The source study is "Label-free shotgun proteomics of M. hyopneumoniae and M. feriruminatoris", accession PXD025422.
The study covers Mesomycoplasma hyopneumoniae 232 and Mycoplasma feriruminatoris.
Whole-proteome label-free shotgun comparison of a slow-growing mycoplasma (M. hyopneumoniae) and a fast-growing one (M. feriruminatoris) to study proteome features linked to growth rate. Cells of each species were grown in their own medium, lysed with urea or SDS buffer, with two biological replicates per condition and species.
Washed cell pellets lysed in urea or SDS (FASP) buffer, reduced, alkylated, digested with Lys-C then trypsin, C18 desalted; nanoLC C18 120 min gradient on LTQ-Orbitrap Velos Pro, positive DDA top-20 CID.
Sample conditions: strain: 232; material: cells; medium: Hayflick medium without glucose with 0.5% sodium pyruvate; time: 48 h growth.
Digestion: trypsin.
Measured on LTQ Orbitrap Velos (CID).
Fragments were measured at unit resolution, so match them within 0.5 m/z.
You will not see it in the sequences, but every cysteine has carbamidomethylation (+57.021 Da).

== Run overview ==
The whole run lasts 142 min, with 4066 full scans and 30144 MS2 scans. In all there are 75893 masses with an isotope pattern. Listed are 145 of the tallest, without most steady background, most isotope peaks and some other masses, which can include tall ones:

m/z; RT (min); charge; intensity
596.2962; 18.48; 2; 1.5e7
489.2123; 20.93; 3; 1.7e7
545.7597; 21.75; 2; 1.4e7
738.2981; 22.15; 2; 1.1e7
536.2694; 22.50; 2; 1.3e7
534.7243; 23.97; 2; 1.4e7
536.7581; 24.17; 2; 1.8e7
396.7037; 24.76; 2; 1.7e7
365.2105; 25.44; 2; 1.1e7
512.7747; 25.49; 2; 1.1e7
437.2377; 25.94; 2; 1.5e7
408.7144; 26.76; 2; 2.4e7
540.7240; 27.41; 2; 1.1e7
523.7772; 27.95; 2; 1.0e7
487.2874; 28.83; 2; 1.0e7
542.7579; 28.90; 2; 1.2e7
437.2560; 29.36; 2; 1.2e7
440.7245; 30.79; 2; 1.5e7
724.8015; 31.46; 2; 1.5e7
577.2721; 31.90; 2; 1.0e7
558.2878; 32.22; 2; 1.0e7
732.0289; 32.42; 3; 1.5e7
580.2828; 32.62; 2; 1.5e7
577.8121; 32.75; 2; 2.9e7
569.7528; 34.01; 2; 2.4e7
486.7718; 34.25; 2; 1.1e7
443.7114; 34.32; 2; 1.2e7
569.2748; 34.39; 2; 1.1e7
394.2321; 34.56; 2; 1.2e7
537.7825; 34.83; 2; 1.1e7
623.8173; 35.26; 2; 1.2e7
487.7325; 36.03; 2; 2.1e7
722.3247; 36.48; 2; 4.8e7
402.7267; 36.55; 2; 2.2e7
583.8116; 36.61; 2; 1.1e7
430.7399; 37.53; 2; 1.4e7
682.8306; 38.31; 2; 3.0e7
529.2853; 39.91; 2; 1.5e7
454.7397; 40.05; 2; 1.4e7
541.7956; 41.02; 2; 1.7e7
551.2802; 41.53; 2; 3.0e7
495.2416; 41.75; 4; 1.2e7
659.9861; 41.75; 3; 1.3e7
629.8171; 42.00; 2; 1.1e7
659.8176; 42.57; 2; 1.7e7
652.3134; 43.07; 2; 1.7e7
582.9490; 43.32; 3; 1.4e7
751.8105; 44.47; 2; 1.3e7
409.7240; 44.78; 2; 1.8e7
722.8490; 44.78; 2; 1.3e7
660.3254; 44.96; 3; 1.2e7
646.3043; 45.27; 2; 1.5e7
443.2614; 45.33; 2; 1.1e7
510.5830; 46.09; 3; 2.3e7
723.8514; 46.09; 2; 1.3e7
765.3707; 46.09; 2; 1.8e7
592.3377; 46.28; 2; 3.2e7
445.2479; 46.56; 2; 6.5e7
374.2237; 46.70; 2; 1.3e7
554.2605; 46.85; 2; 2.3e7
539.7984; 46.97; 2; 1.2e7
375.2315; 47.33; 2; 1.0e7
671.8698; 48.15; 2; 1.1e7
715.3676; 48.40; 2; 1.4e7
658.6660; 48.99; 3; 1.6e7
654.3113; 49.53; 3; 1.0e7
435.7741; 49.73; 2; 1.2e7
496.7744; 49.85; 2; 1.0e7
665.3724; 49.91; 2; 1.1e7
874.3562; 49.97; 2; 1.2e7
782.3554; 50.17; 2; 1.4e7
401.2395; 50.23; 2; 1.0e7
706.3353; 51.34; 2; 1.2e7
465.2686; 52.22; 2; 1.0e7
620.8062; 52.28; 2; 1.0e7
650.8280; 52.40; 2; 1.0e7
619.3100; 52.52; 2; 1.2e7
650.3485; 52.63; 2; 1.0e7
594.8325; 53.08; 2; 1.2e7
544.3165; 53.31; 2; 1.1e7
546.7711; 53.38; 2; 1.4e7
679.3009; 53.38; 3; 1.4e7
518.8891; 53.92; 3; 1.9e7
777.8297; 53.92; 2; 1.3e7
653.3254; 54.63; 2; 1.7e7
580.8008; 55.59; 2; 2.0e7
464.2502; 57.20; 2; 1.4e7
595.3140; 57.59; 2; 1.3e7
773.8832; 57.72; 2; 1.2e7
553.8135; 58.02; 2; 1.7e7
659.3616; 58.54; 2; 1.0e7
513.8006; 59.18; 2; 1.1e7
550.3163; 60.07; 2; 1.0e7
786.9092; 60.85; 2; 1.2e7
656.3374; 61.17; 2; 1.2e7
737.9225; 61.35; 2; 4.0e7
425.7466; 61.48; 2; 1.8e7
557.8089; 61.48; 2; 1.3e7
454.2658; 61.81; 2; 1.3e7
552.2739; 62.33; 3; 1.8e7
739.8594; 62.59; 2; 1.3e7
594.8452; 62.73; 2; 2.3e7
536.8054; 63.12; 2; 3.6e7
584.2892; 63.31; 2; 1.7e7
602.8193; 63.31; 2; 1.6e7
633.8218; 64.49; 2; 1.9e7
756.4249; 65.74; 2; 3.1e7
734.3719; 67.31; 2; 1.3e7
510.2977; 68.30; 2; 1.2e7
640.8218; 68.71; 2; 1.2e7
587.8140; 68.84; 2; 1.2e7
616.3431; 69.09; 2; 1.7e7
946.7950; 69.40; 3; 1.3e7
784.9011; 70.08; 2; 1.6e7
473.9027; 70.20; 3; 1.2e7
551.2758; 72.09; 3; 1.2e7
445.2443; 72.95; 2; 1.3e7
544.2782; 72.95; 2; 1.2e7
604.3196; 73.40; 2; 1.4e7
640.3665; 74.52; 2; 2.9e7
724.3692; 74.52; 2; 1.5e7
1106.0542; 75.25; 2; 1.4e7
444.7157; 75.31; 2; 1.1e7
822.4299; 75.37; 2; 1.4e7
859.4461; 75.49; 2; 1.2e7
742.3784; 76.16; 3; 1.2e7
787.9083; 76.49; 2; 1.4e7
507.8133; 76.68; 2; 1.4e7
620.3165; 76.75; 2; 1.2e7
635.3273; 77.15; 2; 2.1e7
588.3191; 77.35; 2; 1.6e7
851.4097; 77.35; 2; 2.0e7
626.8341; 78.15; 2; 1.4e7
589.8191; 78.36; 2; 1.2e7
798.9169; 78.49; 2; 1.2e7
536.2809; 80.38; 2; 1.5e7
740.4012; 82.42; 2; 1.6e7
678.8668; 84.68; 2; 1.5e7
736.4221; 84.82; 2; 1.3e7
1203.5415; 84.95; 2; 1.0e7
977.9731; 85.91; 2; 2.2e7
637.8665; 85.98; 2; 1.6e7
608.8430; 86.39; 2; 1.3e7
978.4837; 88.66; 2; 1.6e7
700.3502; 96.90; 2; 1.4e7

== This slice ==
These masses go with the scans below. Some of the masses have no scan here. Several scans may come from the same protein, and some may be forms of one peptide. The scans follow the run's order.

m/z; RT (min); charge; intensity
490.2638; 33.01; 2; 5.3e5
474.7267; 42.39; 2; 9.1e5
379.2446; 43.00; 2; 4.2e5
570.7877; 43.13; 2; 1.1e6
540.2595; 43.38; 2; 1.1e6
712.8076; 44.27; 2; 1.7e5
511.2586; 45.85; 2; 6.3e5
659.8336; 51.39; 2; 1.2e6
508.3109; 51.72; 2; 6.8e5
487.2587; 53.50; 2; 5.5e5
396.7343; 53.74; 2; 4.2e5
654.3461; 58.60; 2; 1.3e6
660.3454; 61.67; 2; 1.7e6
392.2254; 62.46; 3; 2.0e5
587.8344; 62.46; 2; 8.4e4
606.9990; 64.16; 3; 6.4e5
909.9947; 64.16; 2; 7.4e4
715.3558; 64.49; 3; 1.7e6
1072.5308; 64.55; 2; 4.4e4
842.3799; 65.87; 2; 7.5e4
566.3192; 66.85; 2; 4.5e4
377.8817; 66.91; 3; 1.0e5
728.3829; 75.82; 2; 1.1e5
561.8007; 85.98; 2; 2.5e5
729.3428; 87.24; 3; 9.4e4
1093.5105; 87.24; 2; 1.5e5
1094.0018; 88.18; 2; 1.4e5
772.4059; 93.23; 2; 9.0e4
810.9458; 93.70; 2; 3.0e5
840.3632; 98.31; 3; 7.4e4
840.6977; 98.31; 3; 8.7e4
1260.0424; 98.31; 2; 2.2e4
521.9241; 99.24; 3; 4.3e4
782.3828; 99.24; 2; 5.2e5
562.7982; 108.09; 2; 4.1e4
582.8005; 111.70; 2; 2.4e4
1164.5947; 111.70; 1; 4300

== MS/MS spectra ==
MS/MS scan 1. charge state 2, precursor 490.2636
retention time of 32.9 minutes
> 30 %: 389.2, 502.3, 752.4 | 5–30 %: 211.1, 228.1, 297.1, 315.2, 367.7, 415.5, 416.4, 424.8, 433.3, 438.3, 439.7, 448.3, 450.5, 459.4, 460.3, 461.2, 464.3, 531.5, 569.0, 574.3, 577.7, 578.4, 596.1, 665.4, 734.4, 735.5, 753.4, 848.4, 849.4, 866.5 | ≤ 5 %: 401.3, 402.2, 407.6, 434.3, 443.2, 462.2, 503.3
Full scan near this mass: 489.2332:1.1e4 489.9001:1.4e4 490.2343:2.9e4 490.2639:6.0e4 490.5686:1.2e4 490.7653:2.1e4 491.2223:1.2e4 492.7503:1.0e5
Peptide call: INSYINQK (near certain)
From: Alanine--tRNA ligase (alaS, Q601M2, Mesomycoplasma hyopneumoniae)
Annotated peaks: y6 752.4, y4 502.3, y3 389.2, y5 665.4, b2 228.1, y6-H2O 734.4, y6 13C 753.4, y7 866.5, y7-H2O²⁺ 424.8, b4-NH3 461.2, y6-H2O²⁺ 367.7, b2-NH3 211.1, y7-H2O 848.4, b4-H2O 460.3, b5-NH3 574.3, b3 315.2, b3-H2O 297.1, b4-NH3 13C 462.2, y4 13C 503.3

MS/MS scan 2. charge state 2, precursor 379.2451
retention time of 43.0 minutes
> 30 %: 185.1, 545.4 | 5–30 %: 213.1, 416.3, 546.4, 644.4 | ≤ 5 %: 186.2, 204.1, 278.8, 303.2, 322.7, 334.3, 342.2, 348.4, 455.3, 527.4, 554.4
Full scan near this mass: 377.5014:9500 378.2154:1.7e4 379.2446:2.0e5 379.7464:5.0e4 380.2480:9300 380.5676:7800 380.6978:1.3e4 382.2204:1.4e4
Peptide call: LVEIVGK (near certain)
From: Alanine--tRNA ligase (alaS, Q601M2, Mesomycoplasma hyopneumoniae)
Annotated peaks: y5 545.4, a2 185.1, b2 213.1, y5 13C 546.4, y4 416.3, y6 644.4, b3 342.2, y5-H2O 527.4, y2 204.1, y3 303.2, b4 455.3, b5 554.4

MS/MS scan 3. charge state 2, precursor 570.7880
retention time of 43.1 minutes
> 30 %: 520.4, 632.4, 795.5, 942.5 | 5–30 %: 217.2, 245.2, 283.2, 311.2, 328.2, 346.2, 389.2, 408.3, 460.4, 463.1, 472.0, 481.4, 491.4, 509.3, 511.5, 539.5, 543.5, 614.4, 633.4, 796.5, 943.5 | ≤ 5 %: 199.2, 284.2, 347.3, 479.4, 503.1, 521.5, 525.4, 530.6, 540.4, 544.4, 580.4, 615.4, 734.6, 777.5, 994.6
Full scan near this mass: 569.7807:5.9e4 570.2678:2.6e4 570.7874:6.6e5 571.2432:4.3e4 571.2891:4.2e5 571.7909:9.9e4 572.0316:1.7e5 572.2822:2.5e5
Peptide call: TPFYATAGGQK (near certain)
From: Alanine--tRNA ligase (alaS, Q601M2, Mesomycoplasma hyopneumoniae)
Annotated peaks: y7 632.4, y10²⁺ 520.4, y8 795.5, y9 942.5, y8 13C 796.5, y7 13C 633.4, y9 13C 943.5, b3 346.2, y4 389.2, b4 509.3, y9²⁺ 472.0, y10-H2O²⁺ 511.5, y5 460.4, a4 481.4, b3-H2O 328.2, y7-H2O 614.4, y6-H2O 543.5, b4-H2O 491.4, b2 199.2, y8-H2O 777.5, b5 580.4, b10 994.6

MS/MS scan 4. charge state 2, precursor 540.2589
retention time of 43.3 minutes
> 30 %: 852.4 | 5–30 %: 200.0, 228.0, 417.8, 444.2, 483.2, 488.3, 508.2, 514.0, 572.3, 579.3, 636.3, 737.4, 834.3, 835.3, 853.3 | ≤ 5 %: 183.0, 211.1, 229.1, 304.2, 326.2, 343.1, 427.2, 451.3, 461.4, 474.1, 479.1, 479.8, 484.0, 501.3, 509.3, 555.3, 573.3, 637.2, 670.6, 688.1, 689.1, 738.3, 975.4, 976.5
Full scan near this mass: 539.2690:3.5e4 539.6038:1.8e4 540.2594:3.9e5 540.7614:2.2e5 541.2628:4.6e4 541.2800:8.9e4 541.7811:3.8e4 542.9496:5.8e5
Peptide call: NIDTGAGFER (near certain)
From: Alanine--tRNA ligase (alaS, Q601M2, Mesomycoplasma hyopneumoniae)
Annotated peaks: y8 852.4, a2 200.0, y8 13C 853.3, y6 636.3, y7 737.4, y4 508.2, b2 228.0, y8-H2O 834.3, b4 444.2, y5 579.3, b6 572.3, b5-H2O 483.2, y4 13C 509.3, y6 13C 637.2, y7 13C 738.3, y2 304.2, b3 343.1, y3 451.3, b4-NH3 427.2, b5 501.3, b6-NH3 555.3, b2-NH3 211.1, b3-NH3 326.2, b6 13C 573.3

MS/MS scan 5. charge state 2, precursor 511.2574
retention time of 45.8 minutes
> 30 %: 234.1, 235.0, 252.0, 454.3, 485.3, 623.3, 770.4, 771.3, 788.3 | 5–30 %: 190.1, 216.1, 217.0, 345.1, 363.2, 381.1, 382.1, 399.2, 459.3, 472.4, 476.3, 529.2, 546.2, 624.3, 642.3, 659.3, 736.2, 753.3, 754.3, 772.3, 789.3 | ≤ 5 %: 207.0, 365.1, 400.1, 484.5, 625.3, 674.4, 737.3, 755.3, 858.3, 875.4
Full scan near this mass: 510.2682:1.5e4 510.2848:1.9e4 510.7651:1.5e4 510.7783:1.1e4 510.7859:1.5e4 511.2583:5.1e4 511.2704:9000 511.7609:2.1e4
Peptide call: NHFFIESK (near certain)
From: Alanine--tRNA ligase (alaS, Q601M2, Mesomycoplasma hyopneumoniae)
Annotated peaks: y6 770.4, y6 13C 771.3, y2 234.1, y5 623.3, y7²⁺ 454.3, b6 788.3, b2 252.0, b3 399.2, y5 13C 624.3, y4 476.3, b3-NH3 382.1, b6 13C 789.3, y3-H2O 345.1, y2-H2O 216.1, y6-NH3 753.3, b5 659.3, b4-NH3 529.2, b4 546.2, b5-NH3 642.3, b3-H2O 381.1, y3 363.2, b7 875.4, b7-NH3 858.3, b3 13C 400.1

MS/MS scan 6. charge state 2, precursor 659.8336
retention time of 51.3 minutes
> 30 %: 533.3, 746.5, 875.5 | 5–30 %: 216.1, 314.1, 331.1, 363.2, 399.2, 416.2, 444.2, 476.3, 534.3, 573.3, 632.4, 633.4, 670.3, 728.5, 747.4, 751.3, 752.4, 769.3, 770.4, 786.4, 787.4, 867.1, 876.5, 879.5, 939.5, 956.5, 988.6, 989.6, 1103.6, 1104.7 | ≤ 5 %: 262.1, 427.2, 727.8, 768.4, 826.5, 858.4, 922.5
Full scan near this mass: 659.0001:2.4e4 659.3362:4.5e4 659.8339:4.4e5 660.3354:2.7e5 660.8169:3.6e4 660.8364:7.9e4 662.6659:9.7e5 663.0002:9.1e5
Peptide call: TNDIENVGLTSR (near certain)
From: Alanine--tRNA ligase (alaS, Q601M2, Mesomycoplasma hyopneumoniae)
Annotated peaks: y5 533.3, y8 875.5, y7 746.5, y8 13C 876.5, b3 331.1, b7 786.4, y10 1103.6, y3 363.2, y6 632.4, y5 13C 534.3, b7-NH3 769.3, y9 988.6, y4 476.3, y7 13C 747.4, y7-H2O 728.5, b7 13C 787.4, a4 416.2, y10 13C 1104.7, y6 13C 633.4, b5 573.3, y9 13C 989.6, b9 956.5, b9-NH3 939.5, b4 444.2, b7-NH3 13C 770.4, b2 216.1, b6-NH3 670.3, b3-NH3 314.1, b7-H2O 768.4, y8-NH3 858.4, y2 262.1, b4-NH3 427.2

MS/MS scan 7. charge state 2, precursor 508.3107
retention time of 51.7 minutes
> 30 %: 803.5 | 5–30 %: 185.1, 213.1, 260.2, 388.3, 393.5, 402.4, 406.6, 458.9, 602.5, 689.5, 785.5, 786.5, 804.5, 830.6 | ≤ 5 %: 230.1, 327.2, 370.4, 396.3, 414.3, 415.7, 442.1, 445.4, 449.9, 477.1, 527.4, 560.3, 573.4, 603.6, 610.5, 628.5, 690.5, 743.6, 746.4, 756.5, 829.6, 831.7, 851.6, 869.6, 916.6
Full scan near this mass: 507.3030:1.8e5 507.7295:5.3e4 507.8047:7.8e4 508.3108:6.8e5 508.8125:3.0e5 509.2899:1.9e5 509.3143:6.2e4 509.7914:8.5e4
Peptide call: VINSLTQIK (near certain)
From: Alanine--tRNA ligase (alaS, Q601M2, Mesomycoplasma hyopneumoniae)
Annotated peaks: y7 803.5, y7 13C 804.5, y6 689.5, a2 185.1, b2 213.1, y7-H2O 785.5, y5 602.5, y7²⁺ 402.4, y3 388.3, y2 260.2, y8²⁺ 458.9, b5 527.4, b4 414.3, b3 327.2, y8 916.6, b8 869.6, b4-H2O 396.3, y6 13C 690.5, b6-H2O 610.5, b8-H2O 851.6, b6 628.5, b7 756.5, y5 13C 603.6

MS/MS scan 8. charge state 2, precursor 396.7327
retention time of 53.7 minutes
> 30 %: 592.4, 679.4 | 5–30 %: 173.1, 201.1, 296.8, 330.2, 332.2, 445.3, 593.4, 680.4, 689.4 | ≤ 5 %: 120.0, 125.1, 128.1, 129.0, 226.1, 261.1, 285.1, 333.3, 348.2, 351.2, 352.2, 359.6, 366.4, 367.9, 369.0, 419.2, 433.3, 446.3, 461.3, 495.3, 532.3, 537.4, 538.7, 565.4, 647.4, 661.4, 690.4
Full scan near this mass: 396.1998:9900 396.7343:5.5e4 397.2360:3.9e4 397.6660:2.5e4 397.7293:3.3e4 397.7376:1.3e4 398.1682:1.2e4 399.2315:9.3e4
Peptide call: ISFLANK (near certain)
From: Alanine--tRNA ligase (alaS, Q601M2, Mesomycoplasma hyopneumoniae)
Annotated peaks: y5 592.4, y6 679.4, b2 201.1, y4 445.3, a2 173.1, y3 332.2, y5 13C 593.4, b3-H2O 330.2, y6 13C 680.4, y5²⁺ 296.8, b4 461.3, b3 348.2, y2 261.1, y6-H2O 661.4, a4 433.3, Imm-F 120.0, y4 13C 446.3

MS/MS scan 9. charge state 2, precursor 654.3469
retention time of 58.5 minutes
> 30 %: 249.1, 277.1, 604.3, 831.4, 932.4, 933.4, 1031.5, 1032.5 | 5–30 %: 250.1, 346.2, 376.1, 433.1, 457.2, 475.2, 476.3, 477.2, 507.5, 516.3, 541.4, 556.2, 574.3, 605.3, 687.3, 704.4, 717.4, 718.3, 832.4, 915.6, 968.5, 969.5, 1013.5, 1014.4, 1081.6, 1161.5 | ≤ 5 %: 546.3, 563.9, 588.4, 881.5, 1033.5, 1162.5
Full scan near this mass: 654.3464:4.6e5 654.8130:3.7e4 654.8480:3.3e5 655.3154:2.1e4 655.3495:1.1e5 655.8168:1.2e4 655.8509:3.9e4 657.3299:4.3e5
Peptide call: YLVTNLEEAQK (near certain)
From: Alanine--tRNA ligase (alaS, Q601M2, Mesomycoplasma hyopneumoniae)
Annotated peaks: y8 932.4, y9 1031.5, y5 604.3, y7 831.4, b2 277.1, a2 249.1, y9 13C 1032.5, y8 13C 933.4, y6 717.4, y4 475.2, y5 13C 605.3, b6-NH3 687.3, b3 376.1, y9²⁺ 516.3, y7 13C 832.4, y3 346.2, b10 1161.5, y6 13C 718.3, y9-NH3 1014.4, b6 704.4, b5-NH3 574.3, b4 477.2, y4 13C 476.3, y4-H2O 457.2, y9-H2O 1013.5, y8-NH3 915.6, y10-H2O²⁺ 563.9, b9 1033.5, b10 13C 1162.5

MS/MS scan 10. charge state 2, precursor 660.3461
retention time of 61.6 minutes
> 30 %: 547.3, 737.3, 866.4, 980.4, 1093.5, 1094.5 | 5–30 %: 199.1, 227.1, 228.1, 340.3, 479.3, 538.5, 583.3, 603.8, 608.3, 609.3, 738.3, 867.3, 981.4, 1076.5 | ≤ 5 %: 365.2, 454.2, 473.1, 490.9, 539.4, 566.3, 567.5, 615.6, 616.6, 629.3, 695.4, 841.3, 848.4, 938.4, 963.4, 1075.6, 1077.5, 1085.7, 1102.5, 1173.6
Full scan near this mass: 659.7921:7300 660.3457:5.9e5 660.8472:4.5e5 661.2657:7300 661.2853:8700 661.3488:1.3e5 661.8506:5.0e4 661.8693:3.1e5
Peptide call: IILNEEENFAK (near certain)
From: Alanine--tRNA ligase (alaS, Q601M2, Mesomycoplasma hyopneumoniae)
Annotated peaks: y9 1093.5, y8 980.4, y9 13C 1094.5, y9²⁺ 547.3, y6 737.3, y7 866.4, y8 13C 981.4, b2 227.1, y5 608.3, y4 479.3, y9-NH3 1076.5, a2 199.1, y7 13C 867.3, y9-H2O²⁺ 538.5, y10²⁺ 603.8, y6 13C 738.3, b3 340.3, y5 13C 609.3, b5 583.3, b10 1173.6, b5-NH3 566.3, b7 841.3, y3 365.2, y7-H2O 848.4, y9-H2O 1075.6, y8²⁺ 490.9, y8-NH3 963.4, y9-NH3 13C 1077.5, b6-NH3 695.4, b4 454.2, b9 1102.5, b8-NH3 938.4

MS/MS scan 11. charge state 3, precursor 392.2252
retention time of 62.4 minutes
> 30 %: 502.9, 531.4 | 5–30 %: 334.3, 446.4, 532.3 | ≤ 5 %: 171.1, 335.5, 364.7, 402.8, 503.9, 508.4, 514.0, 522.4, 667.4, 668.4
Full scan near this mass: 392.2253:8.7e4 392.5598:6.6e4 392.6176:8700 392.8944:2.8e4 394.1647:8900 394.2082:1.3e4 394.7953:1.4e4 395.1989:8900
Peptide call: LGISHPFLYK (near certain)
From: Alanine--tRNA ligase (alaS, Q601M2, Mesomycoplasma hyopneumoniae)
Annotated peaks: y9²⁺ 531.4, y8²⁺ 502.9, y7²⁺ 446.4, y5²⁺ 334.3, y6²⁺ 402.8, y5 667.4, b2 171.1, b5 508.4, y5 13C 668.4

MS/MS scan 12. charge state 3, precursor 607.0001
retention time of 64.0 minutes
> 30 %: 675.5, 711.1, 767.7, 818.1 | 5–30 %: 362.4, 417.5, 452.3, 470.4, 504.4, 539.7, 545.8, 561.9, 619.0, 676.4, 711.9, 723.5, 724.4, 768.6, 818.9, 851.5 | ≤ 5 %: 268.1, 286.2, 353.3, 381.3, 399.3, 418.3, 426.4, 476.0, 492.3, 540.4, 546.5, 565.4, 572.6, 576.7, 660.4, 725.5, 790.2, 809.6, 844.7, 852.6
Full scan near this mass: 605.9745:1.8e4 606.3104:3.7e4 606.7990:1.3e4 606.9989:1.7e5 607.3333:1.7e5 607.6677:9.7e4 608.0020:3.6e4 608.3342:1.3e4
Peptide call: AITLAINDGVQPSNLHR (near certain)
From: Alanine--tRNA ligase (alaS, Q601M2, Mesomycoplasma hyopneumoniae)
Annotated peaks: y15²⁺ 818.1, y13²⁺ 711.1, y12²⁺ 675.5, y14²⁺ 767.7, y15³⁺ 545.8, y6 723.5, y11²⁺ 619.0, y10²⁺ 561.9, y6 13C 724.4, b5 470.4, b5-H2O 452.3, y9²⁺ 504.4, b6-H2O 565.4, b4-H2O 381.3, b3 286.2, b4 399.3

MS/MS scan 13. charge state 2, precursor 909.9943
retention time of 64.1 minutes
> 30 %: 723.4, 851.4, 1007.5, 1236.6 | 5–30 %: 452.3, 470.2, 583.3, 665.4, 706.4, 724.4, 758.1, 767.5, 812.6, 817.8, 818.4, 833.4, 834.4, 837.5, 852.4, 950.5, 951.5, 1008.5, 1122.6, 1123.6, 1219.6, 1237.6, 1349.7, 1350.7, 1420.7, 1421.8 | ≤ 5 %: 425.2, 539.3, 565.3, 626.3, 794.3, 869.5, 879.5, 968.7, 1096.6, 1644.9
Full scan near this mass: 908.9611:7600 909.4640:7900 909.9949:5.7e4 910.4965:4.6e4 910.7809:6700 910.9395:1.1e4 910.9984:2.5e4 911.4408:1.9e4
Same neutral mass as scan 12, in a different charge state and at about the same time. The peaks in common include that scan's b5, y6, y14²⁺ and y15²⁺.
Peptide call: AITLAINDGVQPSNLHR (near certain)
From: Alanine--tRNA ligase (alaS, Q601M2, Mesomycoplasma hyopneumoniae)
Annotated peaks: y6 723.4, y9 1007.5, y7 851.4, y11 1236.6, y6 13C 724.4, y9 13C 1008.5, y11 13C 1237.6, y10 1122.6, y12 1349.7, y8 950.5, y7-NH3 834.4, b5-H2O 452.3, b5 470.2, y13 1420.7, y12 13C 1350.7, y10 13C 1123.6, b8 812.6, y15²⁺ 818.4, y13 13C 1421.8, y14²⁺ 767.5, y11-NH3 1219.6, y6-NH3 706.4, y7-H2O 833.4, b6 583.3, y3 425.2, b11 1096.6, b9 869.5, b10 968.7, b16 1644.9, b6-H2O 565.3, b8-H2O 794.3, y4 539.3, y5 626.3

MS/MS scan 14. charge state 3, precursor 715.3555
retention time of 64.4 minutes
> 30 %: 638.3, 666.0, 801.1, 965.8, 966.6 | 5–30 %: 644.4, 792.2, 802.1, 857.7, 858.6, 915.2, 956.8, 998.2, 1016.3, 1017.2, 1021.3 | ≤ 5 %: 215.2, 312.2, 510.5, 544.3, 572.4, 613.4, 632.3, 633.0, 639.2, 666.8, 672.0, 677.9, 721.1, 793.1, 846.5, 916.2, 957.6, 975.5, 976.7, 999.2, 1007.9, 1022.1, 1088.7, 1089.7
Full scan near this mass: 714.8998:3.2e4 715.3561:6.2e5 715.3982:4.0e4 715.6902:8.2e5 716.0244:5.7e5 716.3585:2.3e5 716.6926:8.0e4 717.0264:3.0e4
Peptide call: ITTDLCGGTHIENTELLEK (near certain)
From: Alanine--tRNA ligase (alaS, Q601M2, Mesomycoplasma hyopneumoniae)
Annotated peaks: y17²⁺ 965.8, y14²⁺ 801.1, y16²⁺ 915.2, y18²⁺ 1016.3, y15²⁺ 857.7, y17³⁺ 644.4, y13²⁺ 721.1, y8 975.5, y9 1088.7, b2 215.2, b5 544.3, y7 846.5, y8 13C 976.7, y9 13C 1089.7

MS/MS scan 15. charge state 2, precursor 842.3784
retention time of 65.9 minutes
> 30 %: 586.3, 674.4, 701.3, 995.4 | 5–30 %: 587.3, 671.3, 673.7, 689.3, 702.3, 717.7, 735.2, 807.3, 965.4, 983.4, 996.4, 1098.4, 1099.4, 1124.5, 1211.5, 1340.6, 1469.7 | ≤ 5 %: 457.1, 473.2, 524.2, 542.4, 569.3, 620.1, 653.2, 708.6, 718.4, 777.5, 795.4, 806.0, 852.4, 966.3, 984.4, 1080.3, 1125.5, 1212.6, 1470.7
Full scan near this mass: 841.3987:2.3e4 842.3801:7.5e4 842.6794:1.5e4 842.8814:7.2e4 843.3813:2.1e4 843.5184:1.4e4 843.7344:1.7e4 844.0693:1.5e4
Peptide call: TLEESEYMDPNSLR (near certain)
From: Alanine--tRNA ligase (alaS, Q601M2, Mesomycoplasma hyopneumoniae)
Annotated peaks: y5 586.3, y6 701.3, y8 995.4, b9 1098.4, y5 13C 587.3, y10 1211.5, y8 13C 996.4, b8 983.4, y9 1124.5, b8-H2O 965.4, y6 13C 702.3, b6 689.3, y11 1340.6, y12 1469.7, b9 13C 1099.4, y12²⁺ 735.2, b6-H2O 671.3, y10 13C 1212.6, y9 13C 1125.5, b9-H2O 1080.3, b5-H2O 542.4, y5-NH3 569.3, b8-H2O 13C 966.3, b8 13C 984.4, b7 852.4, y12 13C 1470.7, b4 473.2

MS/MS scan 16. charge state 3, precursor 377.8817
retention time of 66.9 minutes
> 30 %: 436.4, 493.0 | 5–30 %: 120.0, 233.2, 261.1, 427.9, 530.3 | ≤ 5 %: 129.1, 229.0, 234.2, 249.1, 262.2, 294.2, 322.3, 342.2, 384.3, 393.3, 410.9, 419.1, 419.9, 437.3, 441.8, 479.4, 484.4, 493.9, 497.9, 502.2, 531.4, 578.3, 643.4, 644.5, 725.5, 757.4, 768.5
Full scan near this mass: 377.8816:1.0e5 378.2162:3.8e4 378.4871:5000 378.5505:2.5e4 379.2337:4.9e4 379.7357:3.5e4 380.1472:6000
Peptide call: FLNNIHVFK (near certain)
From: Alanine--tRNA ligase (alaS, Q601M2, Mesomycoplasma hyopneumoniae)
Annotated peaks: y7²⁺ 436.4, y8²⁺ 493.0, a2 233.2, y7-NH3²⁺ 427.9, Imm-F 120.0, b2 261.1, y4 530.3, y3 393.3, y5 643.4, y2 294.2, y4 13C 531.4, y6 757.4, y5 13C 644.5

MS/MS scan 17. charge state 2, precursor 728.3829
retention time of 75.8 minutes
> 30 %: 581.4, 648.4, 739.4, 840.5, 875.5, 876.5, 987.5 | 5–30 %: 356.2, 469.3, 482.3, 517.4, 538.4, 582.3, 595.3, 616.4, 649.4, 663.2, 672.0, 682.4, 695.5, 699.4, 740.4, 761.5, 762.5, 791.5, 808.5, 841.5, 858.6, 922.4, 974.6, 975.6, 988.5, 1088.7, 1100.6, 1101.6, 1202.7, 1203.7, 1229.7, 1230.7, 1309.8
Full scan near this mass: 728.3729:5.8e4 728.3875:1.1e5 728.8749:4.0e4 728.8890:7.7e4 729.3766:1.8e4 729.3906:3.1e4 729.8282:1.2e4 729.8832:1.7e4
Peptide call: ILEIFTGSGGGNYK (very likely)
From: Alanine--tRNA ligase (alaS, Q601M2, Mesomycoplasma hyopneumoniae)
Annotated peaks: y10 987.5, y9 840.5, y8 739.4, y10 13C 988.5, y6 595.3, y9 13C 841.5, y7 682.4, b3 356.2, y11 1100.6, y12 1229.7, y13²⁺ 672.0, y8 13C 740.4, b6-H2O 699.4, b13 1309.8, y11 13C 1101.6, y5 538.4, b5 616.4, y12 13C 1230.7, b4 469.3, b10 975.6

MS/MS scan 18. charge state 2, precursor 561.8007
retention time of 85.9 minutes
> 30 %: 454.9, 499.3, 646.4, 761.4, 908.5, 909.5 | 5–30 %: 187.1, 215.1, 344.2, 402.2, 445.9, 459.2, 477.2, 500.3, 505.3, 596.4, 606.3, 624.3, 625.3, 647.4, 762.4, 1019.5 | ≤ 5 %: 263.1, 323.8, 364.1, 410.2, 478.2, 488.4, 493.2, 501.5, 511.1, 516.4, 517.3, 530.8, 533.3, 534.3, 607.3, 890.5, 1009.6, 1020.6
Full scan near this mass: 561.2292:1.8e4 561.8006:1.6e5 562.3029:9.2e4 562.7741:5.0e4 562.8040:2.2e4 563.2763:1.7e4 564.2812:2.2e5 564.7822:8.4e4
Peptide call: LTFDFPLNR (near certain)
From: Alanine--tRNA ligase (alaS, Q601M2, Mesomycoplasma hyopneumoniae)
Annotated peaks: y4 499.3, y7 908.5, y5 646.4, y6 761.4, y7 13C 909.5, y7²⁺ 454.9, b4 477.2, y4 13C 500.3, b5 624.3, y5 13C 647.4, b5-H2O 606.3, b2 215.1, y6 13C 762.4, y8²⁺ 505.3, b3-H2O 344.2, y7-H2O²⁺ 445.9, a2 187.1, a5 596.4, b4-H2O 459.2, y3 402.2, b5 13C 625.3, y8 1009.6, y5²⁺ 323.8, b4 13C 478.2, y7-H2O 890.5

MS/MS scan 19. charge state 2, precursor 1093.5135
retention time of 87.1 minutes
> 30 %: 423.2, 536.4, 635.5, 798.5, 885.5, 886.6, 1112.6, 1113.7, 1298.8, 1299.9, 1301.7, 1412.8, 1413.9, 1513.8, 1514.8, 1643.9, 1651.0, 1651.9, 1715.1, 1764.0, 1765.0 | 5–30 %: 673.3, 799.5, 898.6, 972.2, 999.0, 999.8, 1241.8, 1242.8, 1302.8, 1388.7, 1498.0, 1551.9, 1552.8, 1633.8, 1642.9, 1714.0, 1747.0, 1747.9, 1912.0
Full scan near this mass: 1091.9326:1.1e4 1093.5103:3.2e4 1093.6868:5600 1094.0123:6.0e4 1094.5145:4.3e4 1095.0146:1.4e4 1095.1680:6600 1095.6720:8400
Peptide call: DEEVAETNGENLSYVIFEK (near certain)
From: Alanine--tRNA ligase (alaS, Q601M2, Mesomycoplasma hyopneumoniae)
Annotated peaks: y11 1298.8, y13 13C 1514.8, y7 885.5, y13 1513.8, y11 13C 1299.9, b16 1764.0, y4 536.4, y3 423.2, y12 1412.8, y9 1112.6, y6 798.5, y5 635.5, b15 1651.0, b15 13C 1651.9, y7 13C 886.6, b12 1301.7, y14 1642.9, y15 1714.0, b16-NH3 1747.0, b14 13C 1552.8, b12 13C 1302.8, b14 1551.9, y10 1241.8, b16-NH3 13C 1747.9, y10 13C 1242.8, b13 1388.7, y6 13C 799.5, b6 673.3, b15-NH3 1633.8

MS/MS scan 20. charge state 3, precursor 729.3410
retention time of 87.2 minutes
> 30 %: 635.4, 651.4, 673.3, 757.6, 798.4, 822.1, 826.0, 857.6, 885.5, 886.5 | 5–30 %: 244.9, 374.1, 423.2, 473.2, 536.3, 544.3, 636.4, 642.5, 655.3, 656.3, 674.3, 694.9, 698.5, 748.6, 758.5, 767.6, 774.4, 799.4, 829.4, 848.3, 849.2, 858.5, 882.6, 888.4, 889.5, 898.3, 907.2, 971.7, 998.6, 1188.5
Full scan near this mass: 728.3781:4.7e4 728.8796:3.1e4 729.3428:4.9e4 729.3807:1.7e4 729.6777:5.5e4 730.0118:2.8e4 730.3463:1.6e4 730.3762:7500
Same neutral mass as scan 19, at another charge and at about the same time. Recurring here: that scan's b6, y3, y4, y5, y6 and y7.
Peptide call: DEEVAETNGENLSYVIFEK (near certain)
From: Alanine--tRNA ligase (alaS, Q601M2, Mesomycoplasma hyopneumoniae)
Annotated peaks: y7 885.5, y15²⁺ 857.6, y13²⁺ 757.6, y6 798.4, y7 13C 886.5, b6 673.3, y14²⁺ 822.1, y5 635.4, b12²⁺ 651.4, b15²⁺ 826.0, b16²⁺ 882.6, y3 423.2, y4 536.3, b3 374.1, y16²⁺ 907.2, b4 473.2, b13²⁺ 694.9, b14-H2O²⁺ 767.6, y5 13C 636.4, y6 13C 799.4, b5 544.3, b6 13C 674.3, y17²⁺ 971.7, b7 774.4, b8 888.4, b6-H2O 655.3, y8 998.6, b2 244.9, b11 1188.5

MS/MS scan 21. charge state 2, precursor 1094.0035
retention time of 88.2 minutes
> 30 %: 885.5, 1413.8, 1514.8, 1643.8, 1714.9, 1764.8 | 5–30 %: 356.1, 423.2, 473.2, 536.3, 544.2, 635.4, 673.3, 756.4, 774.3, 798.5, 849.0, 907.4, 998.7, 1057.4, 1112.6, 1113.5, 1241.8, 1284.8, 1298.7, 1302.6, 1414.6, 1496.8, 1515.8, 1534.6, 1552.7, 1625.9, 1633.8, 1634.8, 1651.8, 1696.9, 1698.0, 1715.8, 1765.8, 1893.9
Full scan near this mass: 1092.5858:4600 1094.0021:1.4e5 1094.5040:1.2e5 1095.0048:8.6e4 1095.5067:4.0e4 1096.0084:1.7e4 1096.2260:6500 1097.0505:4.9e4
Relative to scan 19, this peptide measures about 0.98 Da heavier. Recurring here: that scan's y3, y4, y5, y6, y7, y9, y10 and y11.
Peptide call: DEEVAETN(deam)GENLSYVIFEK (near certain)
From: Alanine--tRNA ligase (alaS, Q601M2, Mesomycoplasma hyopneumoniae)
Annotated peaks: y13 1514.8, y12 1413.8, y7 885.5, y15 1714.9, y14 1643.8, b16 1764.8, y9 1112.6, y10 1241.8, b15 1651.8, y4 536.3, y5 635.4, y13 13C 1515.8, y3 423.2, y14-H2O 1625.9, b12 1302.6, y15-H2O 1696.9, y11 1298.7, y8 998.7, b6 673.3, b14 1552.7, b16 13C 1765.8, b10-H2O 1057.4, y6 798.5, b7 774.3, b14-H2O 1534.6, y15-H2O 13C 1698.0, y13-H2O 1496.8, y12 13C 1414.6, b4 473.2, y9 13C 1113.5, b7-H2O 756.4, b15-H2O 1633.8, b3-H2O 356.1, b5 544.2, b17-H2O 1893.9, y15-H2O²⁺ 849.0, y16²⁺ 907.4, y15 13C 1715.8

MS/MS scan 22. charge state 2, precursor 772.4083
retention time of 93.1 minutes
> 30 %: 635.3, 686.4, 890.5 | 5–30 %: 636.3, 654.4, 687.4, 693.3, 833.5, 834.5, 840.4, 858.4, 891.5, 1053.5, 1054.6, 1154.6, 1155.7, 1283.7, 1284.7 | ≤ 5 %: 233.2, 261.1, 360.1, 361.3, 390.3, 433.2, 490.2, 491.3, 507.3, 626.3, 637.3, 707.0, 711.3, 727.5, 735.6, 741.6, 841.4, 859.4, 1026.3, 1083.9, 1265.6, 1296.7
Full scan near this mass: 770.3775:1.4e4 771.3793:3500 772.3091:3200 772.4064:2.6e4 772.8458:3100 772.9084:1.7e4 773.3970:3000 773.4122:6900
Peptide call: LFETYGFPVELTK (near certain)
From: Alanine--tRNA ligase (alaS, Q601M2, Mesomycoplasma hyopneumoniae)
Annotated peaks: y8 890.5, y6 686.4, y8 13C 891.5, y7 833.5, y9 1053.5, y10 1154.6, b7-H2O 840.4, y11 1283.7, y6 13C 687.4, y7 13C 834.5, b7 858.4, y10 13C 1155.7, b6-H2O 693.3, b5 654.4, y11 13C 1284.7, a5 626.3, b6 711.3, b7-H2O 13C 841.4, b2 261.1, b4 491.3, b7 13C 859.4, y4 490.2, y11-H2O 1265.6, a2 233.2, b3 390.3, b11 1296.7

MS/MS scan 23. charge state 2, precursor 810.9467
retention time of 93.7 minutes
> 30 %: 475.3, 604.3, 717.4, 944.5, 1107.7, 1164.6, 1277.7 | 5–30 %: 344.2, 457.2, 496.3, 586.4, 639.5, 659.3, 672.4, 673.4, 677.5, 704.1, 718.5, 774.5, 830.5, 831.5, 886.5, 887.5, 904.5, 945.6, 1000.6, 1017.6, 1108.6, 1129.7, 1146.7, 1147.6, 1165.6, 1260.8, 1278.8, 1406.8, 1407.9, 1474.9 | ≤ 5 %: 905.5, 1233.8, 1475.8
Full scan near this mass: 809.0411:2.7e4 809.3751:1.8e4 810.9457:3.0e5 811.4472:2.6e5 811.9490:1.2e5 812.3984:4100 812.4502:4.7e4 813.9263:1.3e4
Peptide call: TLEIGYNLLESQLK (near certain)
From: Alanine--tRNA ligase (alaS, Q601M2, Mesomycoplasma hyopneumoniae)
Annotated peaks: y10 1164.6, y11 1277.7, y8 944.5, y6 717.4, y5 604.3, y4 475.3, y9 1107.7, y10 13C 1165.6, y7 830.5, y12 1406.8, y12²⁺ 704.1, b3 344.2, b10 1146.7, y11 13C 1278.8, b8 904.5, y9 13C 1108.6, b8-NH3 887.5, b9 1017.6, b4 457.2, y11²⁺ 639.5, y8 13C 945.6, y5-H2O 586.4, b9-NH3 1000.6, b7-NH3 774.5, y7 13C 831.5, y12 13C 1407.9, b13 1474.9, y6 13C 718.5, b6 677.5, b6-H2O 659.3, b10-NH3 1129.7, y11-NH3 1260.8, b8-H2O 886.5, b5-H2O 496.3, b8 13C 905.5, b13 13C 1475.8

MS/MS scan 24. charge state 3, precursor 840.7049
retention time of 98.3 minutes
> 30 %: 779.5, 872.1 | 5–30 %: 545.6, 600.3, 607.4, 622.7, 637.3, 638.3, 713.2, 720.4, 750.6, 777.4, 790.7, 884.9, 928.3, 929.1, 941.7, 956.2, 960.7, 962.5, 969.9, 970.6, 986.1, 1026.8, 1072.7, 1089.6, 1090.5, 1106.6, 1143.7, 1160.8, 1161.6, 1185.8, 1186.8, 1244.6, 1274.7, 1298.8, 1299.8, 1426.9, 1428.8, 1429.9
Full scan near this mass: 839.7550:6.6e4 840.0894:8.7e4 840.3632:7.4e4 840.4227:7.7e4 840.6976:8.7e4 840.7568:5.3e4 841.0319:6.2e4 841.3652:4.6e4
Peptide call: TNFWDLGQGPCGPCSEIYFDR picked at isotope +1 (very likely)
From: Alanine--tRNA ligase (alaS, Q601M2, Mesomycoplasma hyopneumoniae)
Annotated peaks: y15²⁺ 872.1, y13²⁺ 779.5, y17²⁺ 986.1, y8 1089.6, y16²⁺ 928.3, b17²⁺ 960.7, b8 962.5, y4 600.3, y9 1186.8, b6 777.4, y19-H2O²⁺ 1143.7, y10²⁺ 622.7, y5 713.2, b19-H2O²⁺ 1106.6

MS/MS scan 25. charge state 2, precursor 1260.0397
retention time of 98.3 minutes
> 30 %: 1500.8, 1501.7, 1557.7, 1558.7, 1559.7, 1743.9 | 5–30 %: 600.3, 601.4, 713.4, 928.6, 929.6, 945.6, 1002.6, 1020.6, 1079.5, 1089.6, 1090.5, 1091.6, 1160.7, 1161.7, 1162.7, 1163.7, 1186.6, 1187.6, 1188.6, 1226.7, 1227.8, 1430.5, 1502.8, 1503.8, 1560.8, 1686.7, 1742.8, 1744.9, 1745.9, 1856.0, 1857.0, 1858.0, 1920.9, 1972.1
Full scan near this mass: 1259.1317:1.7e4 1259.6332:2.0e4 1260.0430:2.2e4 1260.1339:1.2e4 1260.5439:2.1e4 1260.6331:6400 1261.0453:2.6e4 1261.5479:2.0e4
Peptide call: TNFWDLGQGPCGPCSEIYFDR (very likely)
From: Alanine--tRNA ligase (alaS, Q601M2, Mesomycoplasma hyopneumoniae)
Annotated peaks: y13 1557.7, y12 1500.8, y4 600.3, y15 1742.8, y9 1186.6, y7 929.6, y16²⁺ 928.6, y9 13C 1187.6, b9-NH3 1002.6, y8 1089.6, b8-NH3 945.6, y16 1856.0, y5 713.4

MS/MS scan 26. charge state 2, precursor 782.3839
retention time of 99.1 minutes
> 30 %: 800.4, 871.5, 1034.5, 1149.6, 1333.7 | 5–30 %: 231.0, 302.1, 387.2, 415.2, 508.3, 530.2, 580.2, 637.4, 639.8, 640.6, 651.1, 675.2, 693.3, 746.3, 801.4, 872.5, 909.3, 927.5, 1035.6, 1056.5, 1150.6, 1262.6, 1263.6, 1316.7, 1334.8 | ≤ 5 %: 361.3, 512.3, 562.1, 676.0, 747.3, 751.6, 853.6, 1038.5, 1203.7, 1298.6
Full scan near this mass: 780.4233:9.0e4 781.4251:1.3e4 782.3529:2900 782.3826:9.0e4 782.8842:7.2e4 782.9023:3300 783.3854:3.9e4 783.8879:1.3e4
Peptide call: TEAIDYAYEFLTK (near certain)
From: Alanine--tRNA ligase (alaS, Q601M2, Mesomycoplasma hyopneumoniae)
Annotated peaks: y9 1149.6, y7 871.5, y6 800.4, y8 1034.5, y11 1333.7, y10 1262.6, y9 13C 1150.6, b3 302.1, y5 637.4, y4 508.3, b7-H2O 746.3, y7 13C 872.5, b6-H2O 675.2, y8 13C 1035.6, b8 927.5, b9 1056.5, y11 13C 1334.8, b4 415.2, y6 13C 801.4, a4 387.2, b5 530.2, y10 13C 1263.6, b8-H2O 909.3, b6 693.3, b5-H2O 512.3, b9-H2O 1038.5, b10 1203.7, y3 361.3, y7-H2O 853.6, b11-H2O 1298.6

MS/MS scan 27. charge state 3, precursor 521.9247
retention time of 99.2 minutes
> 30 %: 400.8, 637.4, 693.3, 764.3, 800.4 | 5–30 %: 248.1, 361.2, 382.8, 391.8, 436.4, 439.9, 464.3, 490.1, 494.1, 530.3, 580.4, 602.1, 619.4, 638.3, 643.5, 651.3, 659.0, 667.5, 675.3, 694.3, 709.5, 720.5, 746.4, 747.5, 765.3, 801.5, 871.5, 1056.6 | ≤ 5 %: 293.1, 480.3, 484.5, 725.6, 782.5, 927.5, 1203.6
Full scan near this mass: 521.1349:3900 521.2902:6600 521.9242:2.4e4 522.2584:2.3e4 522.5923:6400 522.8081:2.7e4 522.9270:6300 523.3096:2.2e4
The same neutral mass as scan 26, in a different charge state and at about the same time. Recurring here: scan 26's b6, b8, b9, b10, y3, y5, y6 and y7.
Peptide call: TEAIDYAYEFLTK (near certain)
From: Alanine--tRNA ligase (alaS, Q601M2, Mesomycoplasma hyopneumoniae)
Annotated peaks: y6 800.4, b6 693.3, y6²⁺ 400.8, y5 637.4, b7 764.3, b7²⁺ 382.8, y6 13C 801.5, y7²⁺ 436.4, b5 530.3, b11²⁺ 659.0, b12²⁺ 709.5, b6-H2O 675.3, b7 13C 765.3, y2 248.1, b6 13C 694.3, b8²⁺ 464.3, y7 871.5, y6-H2O²⁺ 391.8, y3 361.2, y5 13C 638.3, y11²⁺ 667.5, y5-H2O 619.4, b9 1056.6, b10 1203.6, b8 927.5

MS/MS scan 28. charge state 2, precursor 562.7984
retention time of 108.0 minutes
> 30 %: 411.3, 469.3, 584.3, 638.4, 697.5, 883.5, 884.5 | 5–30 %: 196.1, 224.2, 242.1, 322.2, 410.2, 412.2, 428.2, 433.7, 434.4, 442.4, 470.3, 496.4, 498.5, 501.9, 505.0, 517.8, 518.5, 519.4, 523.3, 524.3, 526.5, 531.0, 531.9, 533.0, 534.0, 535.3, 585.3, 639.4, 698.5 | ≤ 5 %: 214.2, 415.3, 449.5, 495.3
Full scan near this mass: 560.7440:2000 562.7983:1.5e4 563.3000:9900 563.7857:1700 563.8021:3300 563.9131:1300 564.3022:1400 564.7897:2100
Peptide call: QLWIDFFR (near certain)
From: Alanine--tRNA ligase (alaS, Q601M2, Mesomycoplasma hyopneumoniae)
Annotated peaks: y4 584.3, y6 883.5, y3 469.3, y5 697.5, b3-NH3 411.3, y6 13C 884.5, b5-H2O 638.4, y4 13C 585.3, b4-NH3 524.3, b2-H2O 224.2, y6²⁺ 442.4, y5 13C 698.5, y2 322.2, y3 13C 470.3, b3-H2O 410.2, b4-H2O 523.3, b3-NH3 13C 412.2, b3 428.2, b2 242.1, a2 214.2

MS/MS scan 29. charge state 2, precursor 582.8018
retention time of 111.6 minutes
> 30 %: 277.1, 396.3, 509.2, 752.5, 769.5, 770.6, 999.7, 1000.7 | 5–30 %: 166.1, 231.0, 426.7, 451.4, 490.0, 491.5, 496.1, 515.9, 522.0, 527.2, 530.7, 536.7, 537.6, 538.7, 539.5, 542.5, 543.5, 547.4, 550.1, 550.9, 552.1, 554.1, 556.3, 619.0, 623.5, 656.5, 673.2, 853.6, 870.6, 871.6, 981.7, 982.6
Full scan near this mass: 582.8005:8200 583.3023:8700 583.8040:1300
Peptide call: LLWENITEF (near certain)
From: Alanine--tRNA ligase (alaS, Q601M2, Mesomycoplasma hyopneumoniae)
Annotated peaks: b8 999.7, b6 769.5, y3 396.3, b6 13C 770.6, b8 13C 1000.7, y6 752.5, b7 870.6, y5 623.5, b5 656.5, b4 542.5, b8-NH3 982.6, b8-H2O 981.7, b7 13C 871.6, b7-NH3 853.6, y1 166.1

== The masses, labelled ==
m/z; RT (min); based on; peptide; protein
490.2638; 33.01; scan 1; INSYINQK; alaS
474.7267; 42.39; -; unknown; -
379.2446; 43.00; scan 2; LVEIVGK; alaS
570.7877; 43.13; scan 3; TPFYATAGGQK; alaS
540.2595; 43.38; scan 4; NIDTGAGFER; alaS
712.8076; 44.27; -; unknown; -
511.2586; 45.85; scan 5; NHFFIESK; alaS
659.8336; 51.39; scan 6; TNDIENVGLTSR; alaS
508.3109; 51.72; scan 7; VINSLTQIK; alaS
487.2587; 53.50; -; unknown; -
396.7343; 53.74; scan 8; ISFLANK; alaS
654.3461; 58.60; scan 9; YLVTNLEEAQK; alaS
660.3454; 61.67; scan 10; IILNEEENFAK; alaS
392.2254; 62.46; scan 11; LGISHPFLYK; alaS
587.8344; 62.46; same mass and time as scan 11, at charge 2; LGISHPFLYK; alaS
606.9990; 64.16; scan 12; AITLAINDGVQPSNLHR; alaS
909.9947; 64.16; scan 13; AITLAINDGVQPSNLHR; alaS
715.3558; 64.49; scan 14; ITTDLCGGTHIENTELLEK; alaS
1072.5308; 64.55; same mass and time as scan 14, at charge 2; ITTDLCGGTHIENTELLEK; alaS
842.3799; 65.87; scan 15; TLEESEYMDPNSLR; alaS
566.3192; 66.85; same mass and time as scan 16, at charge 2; FLNNIHVFK; alaS
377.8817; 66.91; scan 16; FLNNIHVFK; alaS
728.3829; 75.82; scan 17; ILEIFTGSGGGNYK; alaS
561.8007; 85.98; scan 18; LTFDFPLNR; alaS
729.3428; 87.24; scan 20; DEEVAETNGENLSYVIFEK; alaS
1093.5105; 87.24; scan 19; DEEVAETNGENLSYVIFEK; alaS
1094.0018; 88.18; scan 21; DEEVAETN(deam)GENLSYVIFEK; alaS
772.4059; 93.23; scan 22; LFETYGFPVELTK; alaS
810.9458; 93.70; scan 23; TLEIGYNLLESQLK; alaS
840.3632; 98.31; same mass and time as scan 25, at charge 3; TNFWDLGQGPCGPCSEIYFDR; alaS
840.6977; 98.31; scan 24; TNFWDLGQGPCGPCSEIYFDR picked at isotope +1; alaS
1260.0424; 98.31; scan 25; TNFWDLGQGPCGPCSEIYFDR; alaS
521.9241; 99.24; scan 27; TEAIDYAYEFLTK; alaS
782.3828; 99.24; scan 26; TEAIDYAYEFLTK; alaS
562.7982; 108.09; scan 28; QLWIDFFR; alaS
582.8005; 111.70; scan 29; LLWENITEF; alaS
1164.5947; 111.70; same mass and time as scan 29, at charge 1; LLWENITEF; alaS

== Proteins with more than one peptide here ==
- Scans 1, 2, 3, 4, 5, 6, 7, 8, 9, 10, 11, 12, 13, 14, 15, 16, 17, 18, 19, 20, 21, 22, 23, 24, 25, 26, 27, 28 and 29: 24 peptides of Alanine--tRNA ligase (alaS, Q601M2, Mesomycoplasma hyopneumoniae). These scans cover residues 11-18, 21-28, 72-83, 102-114, 155-175, 222-231, 291-307, 325-341, 355-379, 393-405, 442-450, 468-504, 527-535, 590-598, 612-619, 624-634, 640-653, 660-678, 844-857 and 875-883 of its 883 residues.